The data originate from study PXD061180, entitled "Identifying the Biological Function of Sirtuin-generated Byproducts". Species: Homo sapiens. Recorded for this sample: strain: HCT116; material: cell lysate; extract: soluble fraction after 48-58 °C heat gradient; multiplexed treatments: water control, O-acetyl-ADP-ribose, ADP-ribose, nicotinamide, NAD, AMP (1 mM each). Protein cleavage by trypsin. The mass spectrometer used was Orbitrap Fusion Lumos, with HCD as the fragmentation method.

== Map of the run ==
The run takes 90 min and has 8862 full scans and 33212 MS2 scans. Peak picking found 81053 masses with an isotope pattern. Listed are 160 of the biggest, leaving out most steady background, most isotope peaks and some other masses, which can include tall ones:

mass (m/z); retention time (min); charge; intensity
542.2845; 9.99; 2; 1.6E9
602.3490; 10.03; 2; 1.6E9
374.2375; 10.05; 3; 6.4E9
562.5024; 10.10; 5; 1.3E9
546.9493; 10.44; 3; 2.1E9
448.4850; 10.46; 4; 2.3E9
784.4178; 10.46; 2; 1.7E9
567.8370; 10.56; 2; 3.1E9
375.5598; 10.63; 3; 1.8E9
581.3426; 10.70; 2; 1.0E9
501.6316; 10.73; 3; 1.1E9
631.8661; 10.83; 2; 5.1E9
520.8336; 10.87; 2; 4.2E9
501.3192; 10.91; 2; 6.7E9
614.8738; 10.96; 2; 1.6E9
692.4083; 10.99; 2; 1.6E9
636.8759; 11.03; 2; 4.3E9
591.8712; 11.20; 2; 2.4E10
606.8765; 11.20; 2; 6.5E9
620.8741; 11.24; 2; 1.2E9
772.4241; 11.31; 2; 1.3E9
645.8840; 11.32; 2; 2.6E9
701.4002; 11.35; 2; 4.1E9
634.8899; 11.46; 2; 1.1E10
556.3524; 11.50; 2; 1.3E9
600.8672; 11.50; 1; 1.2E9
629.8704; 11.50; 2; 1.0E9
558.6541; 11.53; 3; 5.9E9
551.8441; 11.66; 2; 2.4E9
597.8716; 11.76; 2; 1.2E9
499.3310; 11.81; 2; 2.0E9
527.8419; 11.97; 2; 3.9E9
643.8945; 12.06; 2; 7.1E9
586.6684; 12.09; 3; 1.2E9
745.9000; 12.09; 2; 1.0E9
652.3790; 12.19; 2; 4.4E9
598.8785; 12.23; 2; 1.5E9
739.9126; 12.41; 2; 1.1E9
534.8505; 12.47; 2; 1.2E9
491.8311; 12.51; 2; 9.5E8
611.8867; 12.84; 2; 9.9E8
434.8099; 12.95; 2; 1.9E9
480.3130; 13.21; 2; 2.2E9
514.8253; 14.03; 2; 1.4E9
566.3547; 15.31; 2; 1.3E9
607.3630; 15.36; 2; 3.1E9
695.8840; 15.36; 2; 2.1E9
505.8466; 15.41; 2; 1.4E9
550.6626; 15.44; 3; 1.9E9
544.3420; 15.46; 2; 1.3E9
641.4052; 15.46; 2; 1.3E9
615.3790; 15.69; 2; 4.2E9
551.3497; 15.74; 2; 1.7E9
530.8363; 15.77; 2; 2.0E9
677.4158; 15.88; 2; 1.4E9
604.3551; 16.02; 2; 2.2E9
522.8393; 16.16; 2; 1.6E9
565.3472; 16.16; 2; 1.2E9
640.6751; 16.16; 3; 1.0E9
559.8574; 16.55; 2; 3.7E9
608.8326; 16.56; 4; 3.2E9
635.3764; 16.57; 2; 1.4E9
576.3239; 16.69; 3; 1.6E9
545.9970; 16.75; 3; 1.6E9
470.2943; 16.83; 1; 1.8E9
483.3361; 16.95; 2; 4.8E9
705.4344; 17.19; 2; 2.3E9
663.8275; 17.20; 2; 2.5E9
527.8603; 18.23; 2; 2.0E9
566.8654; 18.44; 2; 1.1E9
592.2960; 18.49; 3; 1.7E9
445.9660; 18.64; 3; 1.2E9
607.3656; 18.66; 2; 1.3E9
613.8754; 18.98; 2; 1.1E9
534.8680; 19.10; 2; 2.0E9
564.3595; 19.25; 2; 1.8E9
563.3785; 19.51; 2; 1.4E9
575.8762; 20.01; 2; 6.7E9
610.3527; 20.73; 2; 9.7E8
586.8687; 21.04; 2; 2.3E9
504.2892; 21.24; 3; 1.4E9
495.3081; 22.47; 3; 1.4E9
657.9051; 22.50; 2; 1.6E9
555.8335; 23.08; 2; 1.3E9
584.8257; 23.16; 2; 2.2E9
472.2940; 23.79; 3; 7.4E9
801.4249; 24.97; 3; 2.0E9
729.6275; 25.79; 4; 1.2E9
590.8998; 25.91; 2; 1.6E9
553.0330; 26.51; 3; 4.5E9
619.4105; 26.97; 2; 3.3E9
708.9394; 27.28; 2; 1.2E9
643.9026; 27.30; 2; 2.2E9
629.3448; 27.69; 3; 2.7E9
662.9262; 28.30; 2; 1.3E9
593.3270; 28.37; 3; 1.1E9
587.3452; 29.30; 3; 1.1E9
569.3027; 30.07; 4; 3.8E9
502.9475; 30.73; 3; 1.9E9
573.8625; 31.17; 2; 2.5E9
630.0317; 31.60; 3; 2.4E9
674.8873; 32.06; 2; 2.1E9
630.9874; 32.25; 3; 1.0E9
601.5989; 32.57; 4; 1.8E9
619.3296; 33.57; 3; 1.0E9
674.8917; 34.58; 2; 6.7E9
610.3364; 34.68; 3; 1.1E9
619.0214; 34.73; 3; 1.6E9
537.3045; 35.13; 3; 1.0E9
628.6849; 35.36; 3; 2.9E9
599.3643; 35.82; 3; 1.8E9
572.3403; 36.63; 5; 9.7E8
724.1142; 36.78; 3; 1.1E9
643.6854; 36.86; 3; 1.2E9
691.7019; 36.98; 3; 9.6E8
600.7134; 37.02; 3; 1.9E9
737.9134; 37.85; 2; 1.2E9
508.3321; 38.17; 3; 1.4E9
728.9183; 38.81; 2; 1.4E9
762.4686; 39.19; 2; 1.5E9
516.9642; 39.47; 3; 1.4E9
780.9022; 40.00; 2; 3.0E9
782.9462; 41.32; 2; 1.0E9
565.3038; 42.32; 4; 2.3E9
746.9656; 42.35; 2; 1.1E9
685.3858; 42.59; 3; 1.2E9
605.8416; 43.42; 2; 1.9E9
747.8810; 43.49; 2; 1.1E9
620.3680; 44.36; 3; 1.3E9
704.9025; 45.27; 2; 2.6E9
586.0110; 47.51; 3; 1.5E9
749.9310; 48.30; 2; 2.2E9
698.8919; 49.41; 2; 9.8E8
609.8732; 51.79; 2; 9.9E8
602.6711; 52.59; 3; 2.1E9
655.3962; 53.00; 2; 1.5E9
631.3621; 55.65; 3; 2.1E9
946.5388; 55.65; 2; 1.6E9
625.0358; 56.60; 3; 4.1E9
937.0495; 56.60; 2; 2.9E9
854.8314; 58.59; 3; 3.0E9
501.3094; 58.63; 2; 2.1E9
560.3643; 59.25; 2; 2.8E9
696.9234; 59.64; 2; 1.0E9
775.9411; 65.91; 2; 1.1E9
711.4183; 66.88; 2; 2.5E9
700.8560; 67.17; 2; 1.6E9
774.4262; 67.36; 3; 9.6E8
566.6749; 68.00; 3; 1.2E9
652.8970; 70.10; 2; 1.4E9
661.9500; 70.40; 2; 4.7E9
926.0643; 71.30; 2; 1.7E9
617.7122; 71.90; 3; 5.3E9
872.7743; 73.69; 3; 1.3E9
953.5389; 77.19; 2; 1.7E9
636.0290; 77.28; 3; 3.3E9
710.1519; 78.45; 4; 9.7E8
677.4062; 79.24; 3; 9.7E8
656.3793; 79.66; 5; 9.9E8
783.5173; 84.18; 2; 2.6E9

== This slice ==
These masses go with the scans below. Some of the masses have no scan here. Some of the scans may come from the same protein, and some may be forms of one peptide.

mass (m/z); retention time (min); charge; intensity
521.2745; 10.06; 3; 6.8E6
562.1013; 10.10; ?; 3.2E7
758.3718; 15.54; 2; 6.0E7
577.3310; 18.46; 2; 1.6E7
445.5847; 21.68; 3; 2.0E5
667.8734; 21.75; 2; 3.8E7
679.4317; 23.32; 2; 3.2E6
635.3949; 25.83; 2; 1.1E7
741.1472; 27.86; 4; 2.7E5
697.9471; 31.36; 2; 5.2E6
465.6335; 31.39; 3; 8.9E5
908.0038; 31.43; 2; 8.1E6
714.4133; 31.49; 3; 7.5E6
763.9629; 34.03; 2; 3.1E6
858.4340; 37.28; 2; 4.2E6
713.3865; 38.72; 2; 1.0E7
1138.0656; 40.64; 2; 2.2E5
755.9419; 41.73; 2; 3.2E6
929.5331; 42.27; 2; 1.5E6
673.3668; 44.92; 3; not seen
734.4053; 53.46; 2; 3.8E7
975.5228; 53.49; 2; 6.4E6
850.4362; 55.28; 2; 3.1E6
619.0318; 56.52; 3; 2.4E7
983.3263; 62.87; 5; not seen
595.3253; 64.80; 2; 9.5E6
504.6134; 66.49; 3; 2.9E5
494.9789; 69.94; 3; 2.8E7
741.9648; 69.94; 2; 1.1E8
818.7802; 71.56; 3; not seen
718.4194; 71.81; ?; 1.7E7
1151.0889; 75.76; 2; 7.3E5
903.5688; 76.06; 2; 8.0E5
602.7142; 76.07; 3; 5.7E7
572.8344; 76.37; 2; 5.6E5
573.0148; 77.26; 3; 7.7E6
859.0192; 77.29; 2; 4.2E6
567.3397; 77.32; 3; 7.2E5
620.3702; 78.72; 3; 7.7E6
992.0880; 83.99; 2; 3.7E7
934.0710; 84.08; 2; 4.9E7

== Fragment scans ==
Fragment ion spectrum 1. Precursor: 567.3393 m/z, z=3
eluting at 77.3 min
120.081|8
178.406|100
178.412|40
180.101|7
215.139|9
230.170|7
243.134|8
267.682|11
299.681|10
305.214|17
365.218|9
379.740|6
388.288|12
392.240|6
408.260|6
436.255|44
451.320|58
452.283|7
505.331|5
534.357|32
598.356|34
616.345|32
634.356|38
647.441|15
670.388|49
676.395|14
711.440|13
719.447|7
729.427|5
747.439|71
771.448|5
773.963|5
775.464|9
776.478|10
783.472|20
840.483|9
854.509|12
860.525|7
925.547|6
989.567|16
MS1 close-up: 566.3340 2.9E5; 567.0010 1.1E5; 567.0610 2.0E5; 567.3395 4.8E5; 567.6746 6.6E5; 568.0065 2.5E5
Ions assigned:
ion	m/z
y1	451.320
y3	676.395
y4	775.464
b1	452.283
b3	670.388
b4	783.472
b5	854.509
b6	925.547
Imm-F	120.081
intact tag	305.214
Peptide: (tmtpro)-FFALAAVN(-nh3)QK(tmtpro)
Reliability: toss-up
Other candidates: (tmtpro)-FFALAAVNQ(-nh3)K(tmtpro) - long shot
The site of the modification is ambiguous.

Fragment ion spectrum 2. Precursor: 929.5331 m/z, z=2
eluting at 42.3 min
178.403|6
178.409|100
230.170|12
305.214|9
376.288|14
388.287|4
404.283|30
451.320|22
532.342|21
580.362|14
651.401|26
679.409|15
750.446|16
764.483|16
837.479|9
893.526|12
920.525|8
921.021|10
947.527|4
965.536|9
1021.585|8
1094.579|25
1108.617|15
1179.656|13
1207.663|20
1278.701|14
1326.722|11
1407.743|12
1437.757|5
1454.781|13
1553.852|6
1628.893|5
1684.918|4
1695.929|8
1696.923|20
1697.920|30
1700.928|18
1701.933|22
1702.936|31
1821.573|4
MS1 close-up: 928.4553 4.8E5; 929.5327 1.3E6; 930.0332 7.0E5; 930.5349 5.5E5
Ions assigned:
ion	m/z
y1	451.320
y2	580.362
y3	651.401
y4	764.483
y5	893.526
y6	1021.585
y7	1108.617
y8	1179.656
y9	1326.722
y10	1454.781
b1	404.283
b2	532.342
b3	679.409
b4	750.446
b5	837.479
b6	965.536
b7	1094.579
b8	1207.663
b9	1278.701
b10	1407.743
y10-NH3	1437.757
b6-H2O	947.527
a1	376.288
p-H2O++	920.525
p-NH3++	921.021
intact tag	305.214
Peptide: (tmtpro)-VQFASQEIAEK(tmtpro)
Reliability: toss-up
Other candidates: (tmtpro)-VQFASQELAEK(tmtpro) - toss-up
The sequence fits with Ile and with Leu.

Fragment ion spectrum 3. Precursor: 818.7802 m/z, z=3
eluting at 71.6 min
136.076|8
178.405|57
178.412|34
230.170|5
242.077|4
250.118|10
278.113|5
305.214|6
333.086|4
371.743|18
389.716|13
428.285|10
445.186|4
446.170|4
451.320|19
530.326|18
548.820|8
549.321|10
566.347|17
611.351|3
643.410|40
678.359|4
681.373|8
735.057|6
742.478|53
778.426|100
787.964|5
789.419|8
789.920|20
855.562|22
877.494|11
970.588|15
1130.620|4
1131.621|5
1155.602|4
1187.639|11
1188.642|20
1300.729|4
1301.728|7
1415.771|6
Ions assigned:
ion	m/z
y1	451.320
y2	566.347
y3	681.373
y4	778.426
y4++	389.716
y5	877.494
b3	530.326
b4	643.410
b5	742.478
b6	855.562
b7	970.588
b8	1130.620
b9	1187.639
b10	1300.729
y2-NH3	549.321
int. NY-CO	250.118
int. NY	278.113
int. DC(cam)G	333.086
int. C(cam)GIN	445.186
int. IDC(cam)G	446.170
Imm-Y	136.076
intact tag	305.214
b8 isotope	1131.621
Peptide: (tmtpro)-PGAIVIDC(cam)GINYVPDDK(tmtpro)
Reliability: near certain

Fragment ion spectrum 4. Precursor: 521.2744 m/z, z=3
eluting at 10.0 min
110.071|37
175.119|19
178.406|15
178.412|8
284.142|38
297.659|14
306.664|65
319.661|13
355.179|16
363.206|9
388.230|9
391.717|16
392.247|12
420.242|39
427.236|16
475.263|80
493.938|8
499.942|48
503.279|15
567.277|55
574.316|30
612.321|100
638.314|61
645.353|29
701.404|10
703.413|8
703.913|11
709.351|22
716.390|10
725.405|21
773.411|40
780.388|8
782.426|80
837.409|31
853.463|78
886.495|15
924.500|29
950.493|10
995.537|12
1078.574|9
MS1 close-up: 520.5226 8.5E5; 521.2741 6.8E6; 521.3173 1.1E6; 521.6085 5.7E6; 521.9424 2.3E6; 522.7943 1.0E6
Ions assigned:
ion	m/z
y1	175.119
y3	388.230
y4	475.263
y5	612.321
y5++	306.664
y6	725.405
y6++	363.206
y7	782.426
y7++	391.717
y8	853.463
y8++	427.236
y9	924.500
y10	995.537
b1	420.242
b2	567.277
b3	638.314
b4	709.351
b5	780.388
b6	837.409
b7	950.493
y5-H2O++	297.659
y11-CH4SO	1078.574
b2-CH4SO	503.279
b3-CH4SO	574.316
b4-CH4SO	645.353
b5-CH4SO	716.390
b6-CH4SO	773.411
b7-CH4SO	886.495
a1	392.247
p-CH4SO+++	499.942
Imm-H	110.071
Peptide: (tmtpro)-DM(ox)AAAGLHSNVR
Reliability: near certain

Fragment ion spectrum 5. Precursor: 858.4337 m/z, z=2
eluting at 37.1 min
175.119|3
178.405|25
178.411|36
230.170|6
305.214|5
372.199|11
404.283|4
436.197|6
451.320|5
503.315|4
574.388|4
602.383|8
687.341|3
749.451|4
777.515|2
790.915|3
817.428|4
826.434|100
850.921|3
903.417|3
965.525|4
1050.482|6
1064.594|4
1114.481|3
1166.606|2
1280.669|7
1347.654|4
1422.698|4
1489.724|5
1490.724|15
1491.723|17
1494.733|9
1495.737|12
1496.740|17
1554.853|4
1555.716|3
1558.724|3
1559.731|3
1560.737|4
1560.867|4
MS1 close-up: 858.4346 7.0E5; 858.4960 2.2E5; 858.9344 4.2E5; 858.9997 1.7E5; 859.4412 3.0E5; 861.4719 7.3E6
Ions assigned:
ion	m/z
y1	175.119
y3	436.197
y9	1114.481
b2	503.315
b3	602.383
b4	749.451
b6	965.525
b7	1064.594
b9	1280.669
y3-CH4SO	372.199
y6-CH4SO	687.341
y8-CH4SO	903.417
y9-CH4SO	1050.482
a3	574.388
p-CH4SO++	826.434
intact tag	305.214
Peptide: (tmtpro)-PTVFSEVTDNM(ox)R
Reliability: very likely

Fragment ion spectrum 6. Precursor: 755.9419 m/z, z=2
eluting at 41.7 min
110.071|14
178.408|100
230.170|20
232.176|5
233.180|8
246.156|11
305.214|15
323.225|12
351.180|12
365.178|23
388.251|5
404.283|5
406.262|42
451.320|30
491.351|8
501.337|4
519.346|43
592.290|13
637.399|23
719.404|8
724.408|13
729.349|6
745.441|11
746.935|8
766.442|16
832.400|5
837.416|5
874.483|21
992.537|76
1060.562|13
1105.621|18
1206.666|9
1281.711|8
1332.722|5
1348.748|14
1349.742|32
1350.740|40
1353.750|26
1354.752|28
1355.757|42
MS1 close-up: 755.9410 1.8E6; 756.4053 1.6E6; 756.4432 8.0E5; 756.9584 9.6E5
Ions assigned:
ion	m/z
y1	451.320
y2	637.399
y3	766.442
y5	992.537
y6	1105.621
b1	406.262
b2	519.346
b4	745.441
b5	874.483
b6	1060.562
b2-H2O	501.337
a2	491.351
p-H2O++	746.935
intact tag	305.214
Peptide: (tmtpro)-TLPEEWK(tmtpro)
Reliability: near certain

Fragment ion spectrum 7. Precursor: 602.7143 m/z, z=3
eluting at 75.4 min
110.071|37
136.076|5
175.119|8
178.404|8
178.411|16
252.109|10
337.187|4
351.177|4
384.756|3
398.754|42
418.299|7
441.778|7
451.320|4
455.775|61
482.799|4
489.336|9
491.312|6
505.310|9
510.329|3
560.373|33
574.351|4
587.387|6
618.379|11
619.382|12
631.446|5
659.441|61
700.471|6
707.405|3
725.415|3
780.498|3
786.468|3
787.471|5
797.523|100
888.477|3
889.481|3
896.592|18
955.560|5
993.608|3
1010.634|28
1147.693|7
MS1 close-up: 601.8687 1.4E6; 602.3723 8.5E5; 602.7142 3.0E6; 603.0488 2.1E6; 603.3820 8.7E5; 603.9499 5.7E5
Ions assigned:
ion	m/z
y1	175.119
y5	587.387
y6	700.471
y7	797.523
y8	896.592
y9	1010.634
y10	1147.693
y10++	574.351
b1	418.299
b2	489.336
b3	560.373
b4	659.441
b5++	398.754
b6++	455.775
b7++	505.310
y7-NH3	780.498
y9-NH3	993.608
a4	631.446
int. HN	252.109
int. VHN	351.177
int. PLSVL	510.329
Imm-H	110.071
Peptide: (tmtpro)-IAAVHNVPLSVLIR
Reliability: near certain

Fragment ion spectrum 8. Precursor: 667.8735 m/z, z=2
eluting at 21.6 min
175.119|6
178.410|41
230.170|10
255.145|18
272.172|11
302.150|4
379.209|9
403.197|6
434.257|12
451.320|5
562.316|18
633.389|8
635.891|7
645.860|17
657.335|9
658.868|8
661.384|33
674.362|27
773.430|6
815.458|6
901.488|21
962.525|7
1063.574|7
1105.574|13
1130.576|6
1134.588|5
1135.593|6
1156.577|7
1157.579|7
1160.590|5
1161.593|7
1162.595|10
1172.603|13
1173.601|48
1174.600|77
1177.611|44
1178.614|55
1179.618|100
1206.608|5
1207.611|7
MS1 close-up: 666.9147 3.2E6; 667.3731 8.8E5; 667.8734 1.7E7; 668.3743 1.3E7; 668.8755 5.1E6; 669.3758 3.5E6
Ions assigned:
ion	m/z
y1	175.119
y2	272.172
y6	674.362
y7	773.430
y8	901.488
b1	434.257
b2	562.316
b3	661.384
b5	815.458
b6	962.525
b7	1063.574
y2-NH3	255.145
y6-NH3	657.335
a3	633.389
p-H2O++	658.868
int. PGF	302.150
int. PGFT	403.197
Peptide: (tmtpro)-EQVPGFTPR
Reliability: near certain

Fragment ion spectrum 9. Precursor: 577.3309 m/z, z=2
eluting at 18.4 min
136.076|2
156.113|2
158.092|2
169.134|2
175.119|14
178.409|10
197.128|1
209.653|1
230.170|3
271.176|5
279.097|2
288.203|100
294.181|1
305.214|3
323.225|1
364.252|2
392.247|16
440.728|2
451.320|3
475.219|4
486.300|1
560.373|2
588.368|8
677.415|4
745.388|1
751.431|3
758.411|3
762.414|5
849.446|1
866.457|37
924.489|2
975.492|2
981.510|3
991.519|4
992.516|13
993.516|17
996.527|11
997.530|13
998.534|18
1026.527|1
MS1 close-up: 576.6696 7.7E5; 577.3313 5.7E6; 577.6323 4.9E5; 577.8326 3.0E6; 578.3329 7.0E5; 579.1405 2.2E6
Ions assigned:
ion	m/z
y1	175.119
y2	288.203
y6	762.414
b1	392.247
b3	588.368
b4	751.431
b5	866.457
y1-NH3	158.092
y2-NH3	271.176
y6-NH3	745.388
a1	364.252
a3	560.373
int. PV-CO	169.134
int. PV	197.128
int. YD	279.097
int. PVYD	475.219
Imm-Y	136.076
intact tag	305.214
Peptide: (tmtpro)-SPVYDIR
Reliability: very likely

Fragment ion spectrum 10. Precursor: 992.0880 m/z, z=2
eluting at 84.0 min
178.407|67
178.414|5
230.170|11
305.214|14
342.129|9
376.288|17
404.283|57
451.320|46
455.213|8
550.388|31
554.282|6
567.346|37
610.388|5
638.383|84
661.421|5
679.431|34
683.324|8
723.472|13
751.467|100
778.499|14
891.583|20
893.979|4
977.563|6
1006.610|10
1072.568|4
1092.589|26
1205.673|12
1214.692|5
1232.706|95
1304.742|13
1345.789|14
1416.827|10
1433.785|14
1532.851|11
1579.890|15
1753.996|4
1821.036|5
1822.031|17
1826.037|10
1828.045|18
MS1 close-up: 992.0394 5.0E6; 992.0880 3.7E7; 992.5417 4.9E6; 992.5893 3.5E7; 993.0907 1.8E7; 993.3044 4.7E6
Ions assigned:
ion	m/z
y1	451.320
y2	550.388
y3	679.431
y4	778.499
y5	891.583
y6	1006.610
y8	1232.706
y9	1345.789
y10	1416.827
y11	1579.890
b1	404.283
b2	567.346
b3	638.383
b4	751.467
b6	977.563
b7	1092.589
b8	1205.673
b9	1304.742
b10	1433.785
b11	1532.851
y3-H2O	661.421
y8-H2O	1214.692
a1	376.288
a3	610.388
a4	723.472
int. PED	342.129
int. LPED	455.213
int. PEDLV	554.282
int. PEDLVE	683.324
intact tag	305.214
Peptide: (tmtpro)-VYALPEDLVEVK(tmtpro)
Reliability: near certain

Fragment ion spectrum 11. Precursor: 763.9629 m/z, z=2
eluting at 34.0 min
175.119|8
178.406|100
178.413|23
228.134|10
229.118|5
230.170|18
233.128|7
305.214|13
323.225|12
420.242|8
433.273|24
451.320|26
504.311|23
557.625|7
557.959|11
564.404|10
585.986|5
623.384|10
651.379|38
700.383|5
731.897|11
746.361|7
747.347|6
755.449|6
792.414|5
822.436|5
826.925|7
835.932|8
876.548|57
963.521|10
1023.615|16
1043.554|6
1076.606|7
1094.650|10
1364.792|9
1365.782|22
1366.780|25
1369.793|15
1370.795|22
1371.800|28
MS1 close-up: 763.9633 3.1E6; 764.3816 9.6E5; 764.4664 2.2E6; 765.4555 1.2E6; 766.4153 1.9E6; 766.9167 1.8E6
Ions assigned:
ion	m/z
y1	451.320
y2	564.404
y5	876.548
y6	1023.615
y7	1094.650
b1	433.273
b2	504.311
b3	651.379
b6	963.521
b7	1076.606
a3	623.384
p-NH3++	755.449
intact tag	305.214
Peptide: (tmtpro)-QAFPSQLK(tmtpro)
Reliability: near certain

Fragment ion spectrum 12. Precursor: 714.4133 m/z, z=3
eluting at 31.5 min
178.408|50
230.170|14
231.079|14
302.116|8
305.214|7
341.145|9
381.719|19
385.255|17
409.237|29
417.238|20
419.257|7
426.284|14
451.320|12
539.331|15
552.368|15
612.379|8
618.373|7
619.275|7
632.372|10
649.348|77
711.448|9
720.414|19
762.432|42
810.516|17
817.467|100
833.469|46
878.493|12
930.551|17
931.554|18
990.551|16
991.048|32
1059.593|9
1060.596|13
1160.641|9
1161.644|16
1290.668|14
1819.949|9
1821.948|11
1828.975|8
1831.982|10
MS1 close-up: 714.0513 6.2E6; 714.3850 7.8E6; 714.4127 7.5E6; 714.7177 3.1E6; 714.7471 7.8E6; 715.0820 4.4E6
Ions assigned:
ion	m/z
y1	451.320
y2	552.368
y4	878.493
y7	1290.668
b1	419.257
b2++	426.284
b4++	539.331
b5++	632.372
intact tag	305.214
Peptide: (tmtpro)-NK(tmtpro)PEWYYTK(tmtpro)
Reliability: very likely
Likely co-fragmented peptide: (tmtpro)-AASDIAM(ox)TELPPTHPIR, 3+, precursor 714.05. Ions: y3 385.255, b4 649.348, y6 720.414, b5 762.432, y7 817.467, b6 833.469, y8 930.551, y9 1059.593, y10 1160.641

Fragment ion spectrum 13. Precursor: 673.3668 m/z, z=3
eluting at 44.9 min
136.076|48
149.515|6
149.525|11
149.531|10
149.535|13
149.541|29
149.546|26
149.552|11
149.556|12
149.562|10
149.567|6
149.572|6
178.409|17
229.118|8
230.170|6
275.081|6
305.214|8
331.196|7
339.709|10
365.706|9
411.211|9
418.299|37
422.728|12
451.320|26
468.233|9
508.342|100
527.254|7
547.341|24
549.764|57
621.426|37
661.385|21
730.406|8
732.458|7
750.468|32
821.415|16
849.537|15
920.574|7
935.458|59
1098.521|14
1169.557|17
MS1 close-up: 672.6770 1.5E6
Ions assigned:
ion	m/z
y1	451.320
y2	508.342
y3	621.426
y4	750.468
y5	849.537
y6	920.574
b1	418.299
b2	547.341
b3	661.385
b4	821.415
b5	935.458
b6	1098.521
b7	1169.557
y4-H2O	732.458
int. VE	229.118
int. NC(cam)	275.081
Imm-Y	136.076
intact tag	305.214
Peptide: (tmtpro)-LENC(cam)NYAVELGK(tmtpro)
Reliability: likely
Other candidates: (tmtpro)-IENC(cam)NYAVELGK(tmtpro) - long shot
The sequence fits with Ile and with Leu.

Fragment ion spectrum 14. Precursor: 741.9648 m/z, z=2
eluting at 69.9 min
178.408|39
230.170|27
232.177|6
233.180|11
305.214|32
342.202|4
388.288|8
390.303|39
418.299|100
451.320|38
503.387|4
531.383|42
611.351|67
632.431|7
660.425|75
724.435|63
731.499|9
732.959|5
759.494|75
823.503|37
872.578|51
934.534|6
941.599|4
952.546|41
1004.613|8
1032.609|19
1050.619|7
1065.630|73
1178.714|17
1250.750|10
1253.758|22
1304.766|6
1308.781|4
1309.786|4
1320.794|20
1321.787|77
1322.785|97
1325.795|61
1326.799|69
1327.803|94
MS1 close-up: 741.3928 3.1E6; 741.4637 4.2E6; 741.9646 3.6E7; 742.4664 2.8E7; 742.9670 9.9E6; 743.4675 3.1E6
Ions assigned:
ion	m/z
y1	451.320
y2	611.351
y3	724.435
y4	823.503
y5	952.546
y6	1065.630
b1	418.299
b2	531.383
b3	660.425
b4	759.494
b5	872.578
b6	1032.609
y5-H2O	934.534
a1	390.303
a2	503.387
a3	632.431
a4	731.499
a6	1004.613
p-H2O++	732.959
int. IEV	342.202
intact tag	305.214
Peptide: (tmtpro)-IIEVLC(cam)K(tmtpro)
Reliability: near certain

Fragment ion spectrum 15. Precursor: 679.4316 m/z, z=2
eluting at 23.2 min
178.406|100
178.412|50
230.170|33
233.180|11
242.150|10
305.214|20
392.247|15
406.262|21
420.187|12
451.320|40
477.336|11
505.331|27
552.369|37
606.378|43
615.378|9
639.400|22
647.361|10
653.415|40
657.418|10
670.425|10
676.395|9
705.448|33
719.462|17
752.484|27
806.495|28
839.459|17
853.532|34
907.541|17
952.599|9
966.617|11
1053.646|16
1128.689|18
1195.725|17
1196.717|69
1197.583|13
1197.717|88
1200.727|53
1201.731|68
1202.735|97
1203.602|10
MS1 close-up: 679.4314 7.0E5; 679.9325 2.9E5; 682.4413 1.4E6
Ions assigned:
ion	m/z
y1	451.320
y2	552.369
y3	639.400
y4	752.484
y5	853.532
y6	952.599
b1	406.262
b2	505.331
b3	606.378
b4	719.462
b5	806.495
b6	907.541
a2	477.336
p-H2O++	670.425
intact tag	305.214
Peptide: (tmtpro)-TVTLSTK(tmtpro)
Reliability: near certain

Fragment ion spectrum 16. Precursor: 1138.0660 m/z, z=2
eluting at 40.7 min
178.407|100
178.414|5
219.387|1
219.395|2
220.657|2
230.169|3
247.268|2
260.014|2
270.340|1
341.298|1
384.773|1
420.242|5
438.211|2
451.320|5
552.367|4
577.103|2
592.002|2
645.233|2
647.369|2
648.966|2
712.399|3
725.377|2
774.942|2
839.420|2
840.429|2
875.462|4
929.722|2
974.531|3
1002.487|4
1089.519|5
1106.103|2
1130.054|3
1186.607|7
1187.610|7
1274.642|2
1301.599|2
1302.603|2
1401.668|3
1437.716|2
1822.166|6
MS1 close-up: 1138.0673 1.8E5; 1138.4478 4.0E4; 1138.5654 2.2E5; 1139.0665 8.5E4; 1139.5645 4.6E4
Ions assigned:
ion	m/z
y1	451.320
y2	552.367
y3	712.399
y4	875.462
y5	974.531
y7	1186.607
b1	420.242
b4	725.377
b5	839.420
b6	1002.487
b7	1089.519
b9	1301.599
y7 isotope	1187.610
b9 isotope	1302.603
Peptide: (tmtpro)-DGTFNYSPDVYC(cam)TK(tmtpro)
Reliability: near certain

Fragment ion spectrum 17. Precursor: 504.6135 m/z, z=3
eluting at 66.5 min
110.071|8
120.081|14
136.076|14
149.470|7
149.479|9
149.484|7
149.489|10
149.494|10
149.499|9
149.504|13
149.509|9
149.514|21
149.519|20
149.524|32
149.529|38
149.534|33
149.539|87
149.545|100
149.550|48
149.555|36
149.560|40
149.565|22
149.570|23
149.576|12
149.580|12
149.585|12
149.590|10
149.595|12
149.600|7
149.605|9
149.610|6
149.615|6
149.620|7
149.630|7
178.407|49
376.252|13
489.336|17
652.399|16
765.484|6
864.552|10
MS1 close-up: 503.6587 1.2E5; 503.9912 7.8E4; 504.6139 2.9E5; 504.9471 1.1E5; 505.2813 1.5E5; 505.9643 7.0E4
Ions assigned:
ion	m/z
b1	376.252
b2	489.336
b3	652.399
b4	765.484
b5	864.552
Imm-H	110.071
Imm-F	120.081
Imm-Y	136.076
Peptide: (tmtpro)-ALYIVHPTM(ox)F
Reliability: toss-up

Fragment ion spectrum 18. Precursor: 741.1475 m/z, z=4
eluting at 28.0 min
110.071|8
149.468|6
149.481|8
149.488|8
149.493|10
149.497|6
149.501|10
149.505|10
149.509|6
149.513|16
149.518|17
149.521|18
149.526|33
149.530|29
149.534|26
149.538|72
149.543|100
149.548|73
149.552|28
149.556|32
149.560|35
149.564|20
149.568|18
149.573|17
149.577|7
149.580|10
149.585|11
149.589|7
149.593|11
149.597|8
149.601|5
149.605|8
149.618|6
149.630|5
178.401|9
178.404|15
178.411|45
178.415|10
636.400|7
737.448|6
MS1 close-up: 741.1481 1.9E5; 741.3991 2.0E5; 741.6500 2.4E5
Ions assigned:
ion	m/z
y3	636.400
y4	737.448
Imm-H	110.071
Peptide: (tmtpro)-TVVAQEFVHQNENVTSHTGQK(tmtpro)
Reliability: toss-up

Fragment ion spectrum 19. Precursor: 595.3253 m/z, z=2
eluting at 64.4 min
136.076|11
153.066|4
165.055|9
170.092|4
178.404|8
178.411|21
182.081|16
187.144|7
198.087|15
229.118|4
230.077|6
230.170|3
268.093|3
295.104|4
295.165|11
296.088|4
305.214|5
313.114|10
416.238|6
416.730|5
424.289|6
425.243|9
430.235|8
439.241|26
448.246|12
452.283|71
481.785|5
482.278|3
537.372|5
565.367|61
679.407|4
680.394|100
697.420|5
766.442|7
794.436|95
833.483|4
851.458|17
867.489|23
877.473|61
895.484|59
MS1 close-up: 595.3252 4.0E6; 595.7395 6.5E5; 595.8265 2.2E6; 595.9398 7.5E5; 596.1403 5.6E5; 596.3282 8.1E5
Ions assigned:
ion	m/z
y1	182.081
y2	295.165
b1	452.283
b2	565.367
b3	680.394
b4	794.436
b5	895.484
b5-H2O	877.473
a1	424.289
a2	537.372
a4	766.442
a5	867.489
int. ID	229.118
int. DN	230.077
Imm-Y	136.076
intact tag	305.214
Peptide: (tmtpro)-FIDNTLY
Reliability: near certain

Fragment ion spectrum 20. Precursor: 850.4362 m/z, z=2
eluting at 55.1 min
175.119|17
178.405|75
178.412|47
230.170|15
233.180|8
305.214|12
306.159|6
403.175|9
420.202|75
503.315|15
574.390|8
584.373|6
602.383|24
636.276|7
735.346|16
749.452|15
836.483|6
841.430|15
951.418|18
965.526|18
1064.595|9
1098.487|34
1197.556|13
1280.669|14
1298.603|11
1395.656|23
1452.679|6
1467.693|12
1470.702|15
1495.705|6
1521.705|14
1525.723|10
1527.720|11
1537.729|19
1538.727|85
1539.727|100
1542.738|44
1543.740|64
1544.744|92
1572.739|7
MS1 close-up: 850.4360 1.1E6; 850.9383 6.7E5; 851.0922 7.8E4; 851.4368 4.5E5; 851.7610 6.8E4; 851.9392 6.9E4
Compared with scan 5, this peptide measures about 16.00 Da lighter. The peaks in common include that scan's b2, b3, b4, b6, b7, b9 and y1. Moved by the same mass: that scan's y3 to 420.202, y9 to 1098.487.
Ions assigned:
ion	m/z
y1	175.119
y2	306.159
y3	420.202
y5	636.276
y6	735.346
y8	951.418
y9	1098.487
y10	1197.556
y11	1298.603
b2	503.315
b3	602.383
b4	749.452
b5	836.483
b6	965.526
b7	1064.595
b9	1280.669
y3-NH3	403.175
b3-H2O	584.373
a3	574.390
p-H2O++	841.430
intact tag	305.214
Peptide: (tmtpro)-PTVFSEVTDNMR
Reliability: very likely

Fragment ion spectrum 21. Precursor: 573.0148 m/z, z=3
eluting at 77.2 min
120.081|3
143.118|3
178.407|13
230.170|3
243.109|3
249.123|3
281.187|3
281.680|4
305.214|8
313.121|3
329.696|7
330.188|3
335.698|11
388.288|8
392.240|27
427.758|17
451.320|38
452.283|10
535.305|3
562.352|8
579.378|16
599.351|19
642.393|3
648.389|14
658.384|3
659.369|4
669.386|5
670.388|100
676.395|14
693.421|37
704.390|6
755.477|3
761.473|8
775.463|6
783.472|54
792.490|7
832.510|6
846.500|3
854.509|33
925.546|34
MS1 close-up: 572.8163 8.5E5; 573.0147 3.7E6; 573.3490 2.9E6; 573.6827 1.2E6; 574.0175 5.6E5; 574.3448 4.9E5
Ions assigned:
ion	m/z
y1	451.320
y2	579.378
y3	693.421
y4	792.490
b1	452.283
b2	599.351
b3	670.388
b4	783.472
b5	854.509
b6	925.546
y2-NH3	562.352
y2-NH3++	281.680
y3-NH3	676.395
y4-NH3	775.463
y5-NH3	846.500
a3	642.393
a4	755.477
int. NQ	243.109
Imm-F	120.081
intact tag	305.214
Peptide: (tmtpro)-FFALAAVNQK(tmtpro)
Reliability: near certain

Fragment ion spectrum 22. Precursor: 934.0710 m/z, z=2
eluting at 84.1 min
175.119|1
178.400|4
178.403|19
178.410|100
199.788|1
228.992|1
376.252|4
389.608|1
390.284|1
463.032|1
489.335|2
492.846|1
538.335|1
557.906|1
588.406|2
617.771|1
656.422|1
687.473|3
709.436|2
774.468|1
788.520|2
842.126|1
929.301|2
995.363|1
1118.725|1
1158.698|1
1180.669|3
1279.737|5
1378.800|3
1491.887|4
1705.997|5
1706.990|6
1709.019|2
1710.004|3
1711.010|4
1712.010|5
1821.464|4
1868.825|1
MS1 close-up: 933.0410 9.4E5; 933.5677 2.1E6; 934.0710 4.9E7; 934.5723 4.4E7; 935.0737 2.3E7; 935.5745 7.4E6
Ions assigned:
ion	m/z
y1	175.119
y6	709.436
y10	1180.669
y11	1279.737
y12	1378.800
y13	1491.887
b1	376.252
b2	489.335
b3	588.406
b4	687.473
b5	788.520
b8	1158.698
Peptide: (tmtpro)-ALVVTLEQPPNLLR
Reliability: near certain

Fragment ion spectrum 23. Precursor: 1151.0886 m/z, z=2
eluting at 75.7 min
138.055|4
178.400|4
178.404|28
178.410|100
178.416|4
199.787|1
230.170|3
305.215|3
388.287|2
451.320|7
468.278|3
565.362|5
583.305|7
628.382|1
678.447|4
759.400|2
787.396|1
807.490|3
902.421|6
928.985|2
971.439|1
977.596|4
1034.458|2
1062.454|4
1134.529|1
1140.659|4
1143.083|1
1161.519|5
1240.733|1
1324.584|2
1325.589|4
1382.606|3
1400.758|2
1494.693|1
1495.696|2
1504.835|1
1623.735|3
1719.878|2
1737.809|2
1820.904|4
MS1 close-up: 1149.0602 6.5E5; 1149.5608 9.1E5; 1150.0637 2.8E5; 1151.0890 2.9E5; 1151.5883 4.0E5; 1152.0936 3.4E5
Ions assigned:
ion	m/z
y1	451.320
y2	565.362
y3	678.447
y4	807.490
y6	977.596
y7	1140.659
b1	468.278
b2	583.305
b4	787.396
b5	902.421
b6	1062.454
b7	1161.519
b8	1324.584
b10	1494.693
b11	1623.735
a4	759.400
a6	1034.458
intact tag	305.215
b10 isotope	1495.696
Peptide: (tmtpro)-YDGFDC(cam)VYGLELNK(tmtpro)
Reliability: near certain

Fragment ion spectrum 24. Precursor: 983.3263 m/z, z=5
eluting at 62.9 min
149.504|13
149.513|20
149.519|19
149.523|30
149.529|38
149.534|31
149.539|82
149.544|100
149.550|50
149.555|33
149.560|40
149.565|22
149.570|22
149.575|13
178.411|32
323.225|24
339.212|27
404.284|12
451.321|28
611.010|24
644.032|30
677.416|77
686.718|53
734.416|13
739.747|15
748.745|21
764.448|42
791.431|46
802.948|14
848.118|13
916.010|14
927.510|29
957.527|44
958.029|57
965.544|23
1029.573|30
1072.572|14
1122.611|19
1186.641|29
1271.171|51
Ions assigned: no ion series assigned
Peptide: unknown

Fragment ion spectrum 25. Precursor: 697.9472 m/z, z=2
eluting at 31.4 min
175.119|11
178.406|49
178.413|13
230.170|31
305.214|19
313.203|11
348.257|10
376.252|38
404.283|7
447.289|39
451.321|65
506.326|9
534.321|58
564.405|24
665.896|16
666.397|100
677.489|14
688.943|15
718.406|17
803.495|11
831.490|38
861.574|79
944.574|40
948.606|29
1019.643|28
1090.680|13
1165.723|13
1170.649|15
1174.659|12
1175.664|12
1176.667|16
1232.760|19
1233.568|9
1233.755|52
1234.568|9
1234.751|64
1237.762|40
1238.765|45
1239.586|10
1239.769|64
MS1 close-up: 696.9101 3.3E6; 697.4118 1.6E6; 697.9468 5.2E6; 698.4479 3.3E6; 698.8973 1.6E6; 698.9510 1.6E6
Ions assigned:
ion	m/z
y1	451.321
y2	564.405
y3	677.489
y5	861.574
y6	948.606
y7	1019.643
b1	376.252
b2	447.289
b3	534.321
b5	718.406
b6	831.490
b7	944.574
a1	348.257
a3	506.326
a6	803.495
p-H2O++	688.943
intact tag	305.214
Peptide: (tmtpro)-AASPSLIK(tmtpro)
Reliability: near certain

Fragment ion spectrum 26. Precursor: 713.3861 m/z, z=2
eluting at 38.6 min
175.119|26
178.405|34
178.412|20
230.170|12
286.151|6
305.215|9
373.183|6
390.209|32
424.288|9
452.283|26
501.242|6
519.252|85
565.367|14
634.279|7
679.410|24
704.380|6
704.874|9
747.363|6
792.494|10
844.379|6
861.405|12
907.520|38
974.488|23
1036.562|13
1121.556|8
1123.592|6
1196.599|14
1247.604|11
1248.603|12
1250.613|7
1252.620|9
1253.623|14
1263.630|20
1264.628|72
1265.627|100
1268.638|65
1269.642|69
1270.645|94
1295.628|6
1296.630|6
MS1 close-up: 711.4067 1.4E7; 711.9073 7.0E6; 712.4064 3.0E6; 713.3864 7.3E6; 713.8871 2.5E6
Ions assigned:
ion	m/z
y1	175.119
y3	390.209
y4	519.252
y5	634.279
y6	747.363
y7	861.405
y8	974.488
b1	452.283
b2	565.367
b3	679.410
b4	792.494
b5	907.520
b6	1036.562
b7	1123.592
y2-NH3	286.151
y3-NH3	373.183
y4-H2O	501.242
y7-NH3	844.379
a1	424.288
p-H2O++	704.380
p-NH3++	704.874
intact tag	305.215
Peptide: (tmtpro)-FLNIDESQR
Reliability: near certain

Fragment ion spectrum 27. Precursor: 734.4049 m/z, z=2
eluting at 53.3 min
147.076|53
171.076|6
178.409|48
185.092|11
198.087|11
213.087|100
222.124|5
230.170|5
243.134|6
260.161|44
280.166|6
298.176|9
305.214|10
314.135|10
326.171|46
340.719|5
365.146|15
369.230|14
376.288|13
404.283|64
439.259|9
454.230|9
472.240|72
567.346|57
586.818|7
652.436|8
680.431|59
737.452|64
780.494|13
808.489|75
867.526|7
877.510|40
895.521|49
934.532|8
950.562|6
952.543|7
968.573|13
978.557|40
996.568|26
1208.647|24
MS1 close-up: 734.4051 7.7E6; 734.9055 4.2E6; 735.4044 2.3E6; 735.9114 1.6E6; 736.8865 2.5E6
Ions assigned:
ion	m/z
y1	147.076
y2	260.161
y4	472.240
b1	404.283
b2	567.346
b3	680.431
b4	737.452
b5	808.489
b6	895.521
b7	996.568
b9	1208.647
y2-NH3	243.134
y4-H2O	454.230
b6-H2O	877.510
b7-H2O	978.557
a1	376.288
a3	652.436
a5	780.494
a6	867.526
a7	968.573
int. PD-CO	185.092
int. PD	213.087
int. TPD	314.135
int. PDL	326.171
intact tag	305.214
Peptide: (tmtpro)-VYLGASTPDLQ
Reliability: near certain

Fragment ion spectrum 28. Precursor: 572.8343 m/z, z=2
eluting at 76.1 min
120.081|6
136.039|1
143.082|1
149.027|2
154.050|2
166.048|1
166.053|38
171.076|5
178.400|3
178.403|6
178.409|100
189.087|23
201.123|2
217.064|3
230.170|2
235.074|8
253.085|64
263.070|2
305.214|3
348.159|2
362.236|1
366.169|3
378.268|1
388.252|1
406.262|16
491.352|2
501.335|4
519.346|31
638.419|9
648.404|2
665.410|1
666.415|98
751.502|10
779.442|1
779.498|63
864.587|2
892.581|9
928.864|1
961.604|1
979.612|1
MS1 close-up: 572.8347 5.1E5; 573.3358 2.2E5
Ions assigned:
ion	m/z
y1	166.053
y2	253.085
y3	366.169
b1	406.262
b2	519.346
b3	666.415
b4	779.498
b5	892.581
b6	979.612
y2-CH4SO	189.087
y2-H2O	235.074
y3-H2O	348.159
b2-H2O	501.335
b3-H2O	648.404
b6-H2O	961.604
a1	378.268
a2	491.352
a3	638.419
a4	751.502
a5	864.587
int. IS	201.123
Imm-F	120.081
intact tag	305.214
Peptide: (tmtpro)-TIFIISM(ox)
Reliability: near certain

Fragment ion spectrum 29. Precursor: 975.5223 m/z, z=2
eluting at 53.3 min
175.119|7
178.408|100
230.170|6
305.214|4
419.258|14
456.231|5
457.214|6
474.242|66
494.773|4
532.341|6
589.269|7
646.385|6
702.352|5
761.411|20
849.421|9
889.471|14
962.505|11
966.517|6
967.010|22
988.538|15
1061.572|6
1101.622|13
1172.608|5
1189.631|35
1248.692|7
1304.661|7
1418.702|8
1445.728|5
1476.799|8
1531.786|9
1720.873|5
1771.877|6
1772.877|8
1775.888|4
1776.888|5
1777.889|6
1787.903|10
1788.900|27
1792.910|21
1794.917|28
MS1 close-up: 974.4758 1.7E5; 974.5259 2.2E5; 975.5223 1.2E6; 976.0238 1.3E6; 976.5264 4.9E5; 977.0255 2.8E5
Ions assigned:
ion	m/z
y1	175.119
y4	474.242
y5	589.269
y6	702.352
y7	849.421
y8	962.505
y9	1061.572
y10	1189.631
y11	1304.661
y12	1418.702
y13	1531.786
b1	419.258
b2	532.341
b3	646.385
b4	761.411
b5	889.471
b6	988.538
b7	1101.622
b8	1248.692
b10	1476.799
y4-H2O	456.231
y4-NH3	457.214
y10-NH3	1172.608
p-H2O++	966.517
p-NH3++	967.010
intact tag	305.214
Peptide: (tmtpro)-NLNDQVLFIDQGNR
Reliability: near certain

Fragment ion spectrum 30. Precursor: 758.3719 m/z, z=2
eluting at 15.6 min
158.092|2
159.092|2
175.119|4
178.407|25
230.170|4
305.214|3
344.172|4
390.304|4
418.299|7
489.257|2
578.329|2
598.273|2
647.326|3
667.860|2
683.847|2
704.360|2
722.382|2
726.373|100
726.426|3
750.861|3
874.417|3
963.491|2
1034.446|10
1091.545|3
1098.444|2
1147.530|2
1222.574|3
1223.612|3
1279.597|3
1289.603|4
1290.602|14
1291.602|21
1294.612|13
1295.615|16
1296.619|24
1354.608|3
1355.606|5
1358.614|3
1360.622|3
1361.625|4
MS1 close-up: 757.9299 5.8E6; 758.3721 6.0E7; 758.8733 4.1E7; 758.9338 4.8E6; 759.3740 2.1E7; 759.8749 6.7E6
Ions assigned: no ion series assigned
Peptide: no confident match

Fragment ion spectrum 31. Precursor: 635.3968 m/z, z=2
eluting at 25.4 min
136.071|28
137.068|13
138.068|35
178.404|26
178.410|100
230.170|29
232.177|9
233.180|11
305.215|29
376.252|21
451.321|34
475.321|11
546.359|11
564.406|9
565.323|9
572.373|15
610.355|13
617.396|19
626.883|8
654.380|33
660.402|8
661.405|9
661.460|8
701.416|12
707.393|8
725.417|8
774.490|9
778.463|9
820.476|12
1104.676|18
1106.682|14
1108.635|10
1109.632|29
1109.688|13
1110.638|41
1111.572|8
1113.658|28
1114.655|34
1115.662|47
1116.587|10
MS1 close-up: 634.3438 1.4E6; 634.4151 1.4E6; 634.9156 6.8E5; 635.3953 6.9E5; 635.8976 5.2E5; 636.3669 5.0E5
Ions assigned:
ion	m/z
y1	451.321
b1	376.252
b2	475.321
b3	546.359
b4	617.396
p-NH3++	626.883
intact tag	305.215
Peptide: (tmtpro)-AVAAMAK(tmtpro)
Reliability: likely

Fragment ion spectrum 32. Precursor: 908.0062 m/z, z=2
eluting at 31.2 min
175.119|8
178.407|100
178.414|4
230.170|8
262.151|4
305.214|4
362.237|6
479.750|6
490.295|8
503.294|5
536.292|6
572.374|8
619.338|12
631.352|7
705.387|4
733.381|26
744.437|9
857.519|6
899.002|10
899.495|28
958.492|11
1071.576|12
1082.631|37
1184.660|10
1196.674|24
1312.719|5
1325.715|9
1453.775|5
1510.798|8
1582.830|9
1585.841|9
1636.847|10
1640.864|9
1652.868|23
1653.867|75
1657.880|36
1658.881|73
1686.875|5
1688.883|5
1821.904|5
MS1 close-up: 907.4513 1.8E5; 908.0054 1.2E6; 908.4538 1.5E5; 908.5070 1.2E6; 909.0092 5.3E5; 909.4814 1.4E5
Ions assigned:
ion	m/z
y1	175.119
y2	262.151
y4	503.294
y5	631.352
y6	744.437
y7	857.519
y9	1082.631
y10	1196.674
y11	1325.715
y12	1453.775
b1	362.237
b2	490.295
b3	619.338
b4	733.381
b6	958.492
b7	1071.576
b8	1184.660
b9	1312.719
a4	705.387
p-H2O++	899.002
p-NH3++	899.495
intact tag	305.214
Peptide: (tmtpro)-GQENPQLLQQISR
Reliability: near certain

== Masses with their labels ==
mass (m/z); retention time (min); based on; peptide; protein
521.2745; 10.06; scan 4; (tmtpro)-DM(ox)AAAGLHSNVR; ANAPC7
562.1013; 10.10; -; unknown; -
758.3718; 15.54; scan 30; unknown; -
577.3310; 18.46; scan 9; (tmtpro)-SPVYDIR; UNK
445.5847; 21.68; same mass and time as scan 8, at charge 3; (tmtpro)-EQVPGFTPR; MTHFD1
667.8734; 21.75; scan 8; (tmtpro)-EQVPGFTPR; MTHFD1
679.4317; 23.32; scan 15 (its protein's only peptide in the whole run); (tmtpro)-TVTLSTK(tmtpro); ZC3H11A (or a close relative) (rests on one peptide)
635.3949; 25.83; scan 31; (tmtpro)-AVAAMAK(tmtpro) (uncertain); HNRNPH2, if the peptide is right
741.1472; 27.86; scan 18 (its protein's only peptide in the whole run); (tmtpro)-TVVAQEFVHQNENVTSHTGQK(tmtpro) (uncertain); N4BP2, if the peptide is right (rests on one peptide)
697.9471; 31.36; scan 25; (tmtpro)-AASPSLIK(tmtpro); TMPO
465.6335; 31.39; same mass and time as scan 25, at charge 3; (tmtpro)-AASPSLIK(tmtpro); TMPO
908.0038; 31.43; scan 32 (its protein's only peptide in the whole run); (tmtpro)-GQENPQLLQQISR; RAD23A (rests on one peptide)
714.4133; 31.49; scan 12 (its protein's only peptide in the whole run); (tmtpro)-NK(tmtpro)PEWYYTK(tmtpro); GSTO2 (rests on one peptide)
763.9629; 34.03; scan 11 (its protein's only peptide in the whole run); (tmtpro)-QAFPSQLK(tmtpro); BAZ2B (rests on one peptide)
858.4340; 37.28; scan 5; (tmtpro)-PTVFSEVTDNM(ox)R; -
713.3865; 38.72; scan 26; (tmtpro)-FLNIDESQR; ARHGAP1
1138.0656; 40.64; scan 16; (tmtpro)-DGTFNYSPDVYC(cam)TK(tmtpro); UNK
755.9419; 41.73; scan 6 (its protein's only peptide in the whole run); (tmtpro)-TLPEEWK(tmtpro); AVL9 (rests on one peptide)
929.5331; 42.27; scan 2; (tmtpro)-VQFASQEIAEK(tmtpro) (I or L uncertain); HNRNPH2 (or a close relative)
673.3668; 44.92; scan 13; (tmtpro)-LENC(cam)NYAVELGK(tmtpro) (I or L uncertain); PLS3 (or a close relative)
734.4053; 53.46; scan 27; (tmtpro)-VYLGASTPDLQ; SRXN1
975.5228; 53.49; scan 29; (tmtpro)-NLNDQVLFIDQGNR; IL18
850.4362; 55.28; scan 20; (tmtpro)-PTVFSEVTDNMR; -
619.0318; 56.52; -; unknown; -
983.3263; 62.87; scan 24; unknown; -
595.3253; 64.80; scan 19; (tmtpro)-FIDNTLY; IL18
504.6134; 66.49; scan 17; (tmtpro)-ALYIVHPTM(ox)F (uncertain); ARHGAP1, if the peptide is right
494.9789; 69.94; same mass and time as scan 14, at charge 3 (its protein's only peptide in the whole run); (tmtpro)-IIEVLC(cam)K(tmtpro); RB1 (rests on one peptide)
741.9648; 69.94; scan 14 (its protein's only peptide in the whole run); (tmtpro)-IIEVLC(cam)K(tmtpro); RB1 (rests on one peptide)
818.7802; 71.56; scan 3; (tmtpro)-PGAIVIDC(cam)GINYVPDDK(tmtpro); MTHFD1
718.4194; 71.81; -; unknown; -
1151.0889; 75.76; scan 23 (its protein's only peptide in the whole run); (tmtpro)-YDGFDC(cam)VYGLELNK(tmtpro); SPIN1 (rests on one peptide)
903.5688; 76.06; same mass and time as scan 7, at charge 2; (tmtpro)-IAAVHNVPLSVLIR; SRXN1
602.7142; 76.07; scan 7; (tmtpro)-IAAVHNVPLSVLIR; SRXN1
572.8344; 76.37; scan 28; (tmtpro)-TIFIISM(ox); IL18
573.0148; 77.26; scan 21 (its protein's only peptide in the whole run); (tmtpro)-FFALAAVNQK(tmtpro); TIMELESS (rests on one peptide)
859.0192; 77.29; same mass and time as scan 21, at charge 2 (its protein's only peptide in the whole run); (tmtpro)-FFALAAVNQK(tmtpro); TIMELESS (rests on one peptide)
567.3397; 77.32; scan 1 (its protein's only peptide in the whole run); (tmtpro)-FFALAAVN(-nh3)QK(tmtpro) (uncertain); TIMELESS, if the peptide is right (rests on one peptide)
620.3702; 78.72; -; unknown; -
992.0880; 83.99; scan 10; (tmtpro)-VYALPEDLVEVK(tmtpro); PLS3
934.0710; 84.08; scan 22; (tmtpro)-ALVVTLEQPPNLLR; EIF4G1

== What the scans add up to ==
- Scans 3 and 8: 2 peptides of C-1-tetrahydrofolate synthase, cytoplasmic (MTHFD1, P11586). These scans cover residues 29-37 and 229-245 of its 935 residues.
- Scans 7 and 27: 2 peptides of Sulfiredoxin-1 (SRXN1, Q9BYN0). These scans cover residues 38-51 and 127-137 of its 137 residues.
- Scans 9 and 16: 2 peptides of RING finger protein unkempt homolog (UNK, Q9C0B0). These scans cover residues 79-92 and 158-164 of its 810 residues.
- Scans 10 and 13: 2 peptides of Plastin-3 (PLS3, P13797). These scans cover residues 460-471 and 600-611 of its 630 residues. 1 of the peptides could also come from a close relative.
- Scans 19, 28 and 29: 3 peptides of Interleukin-18 (IL18, Q14116). These scans cover residues 18-24, 50-63 and 81-87 of its 193 residues.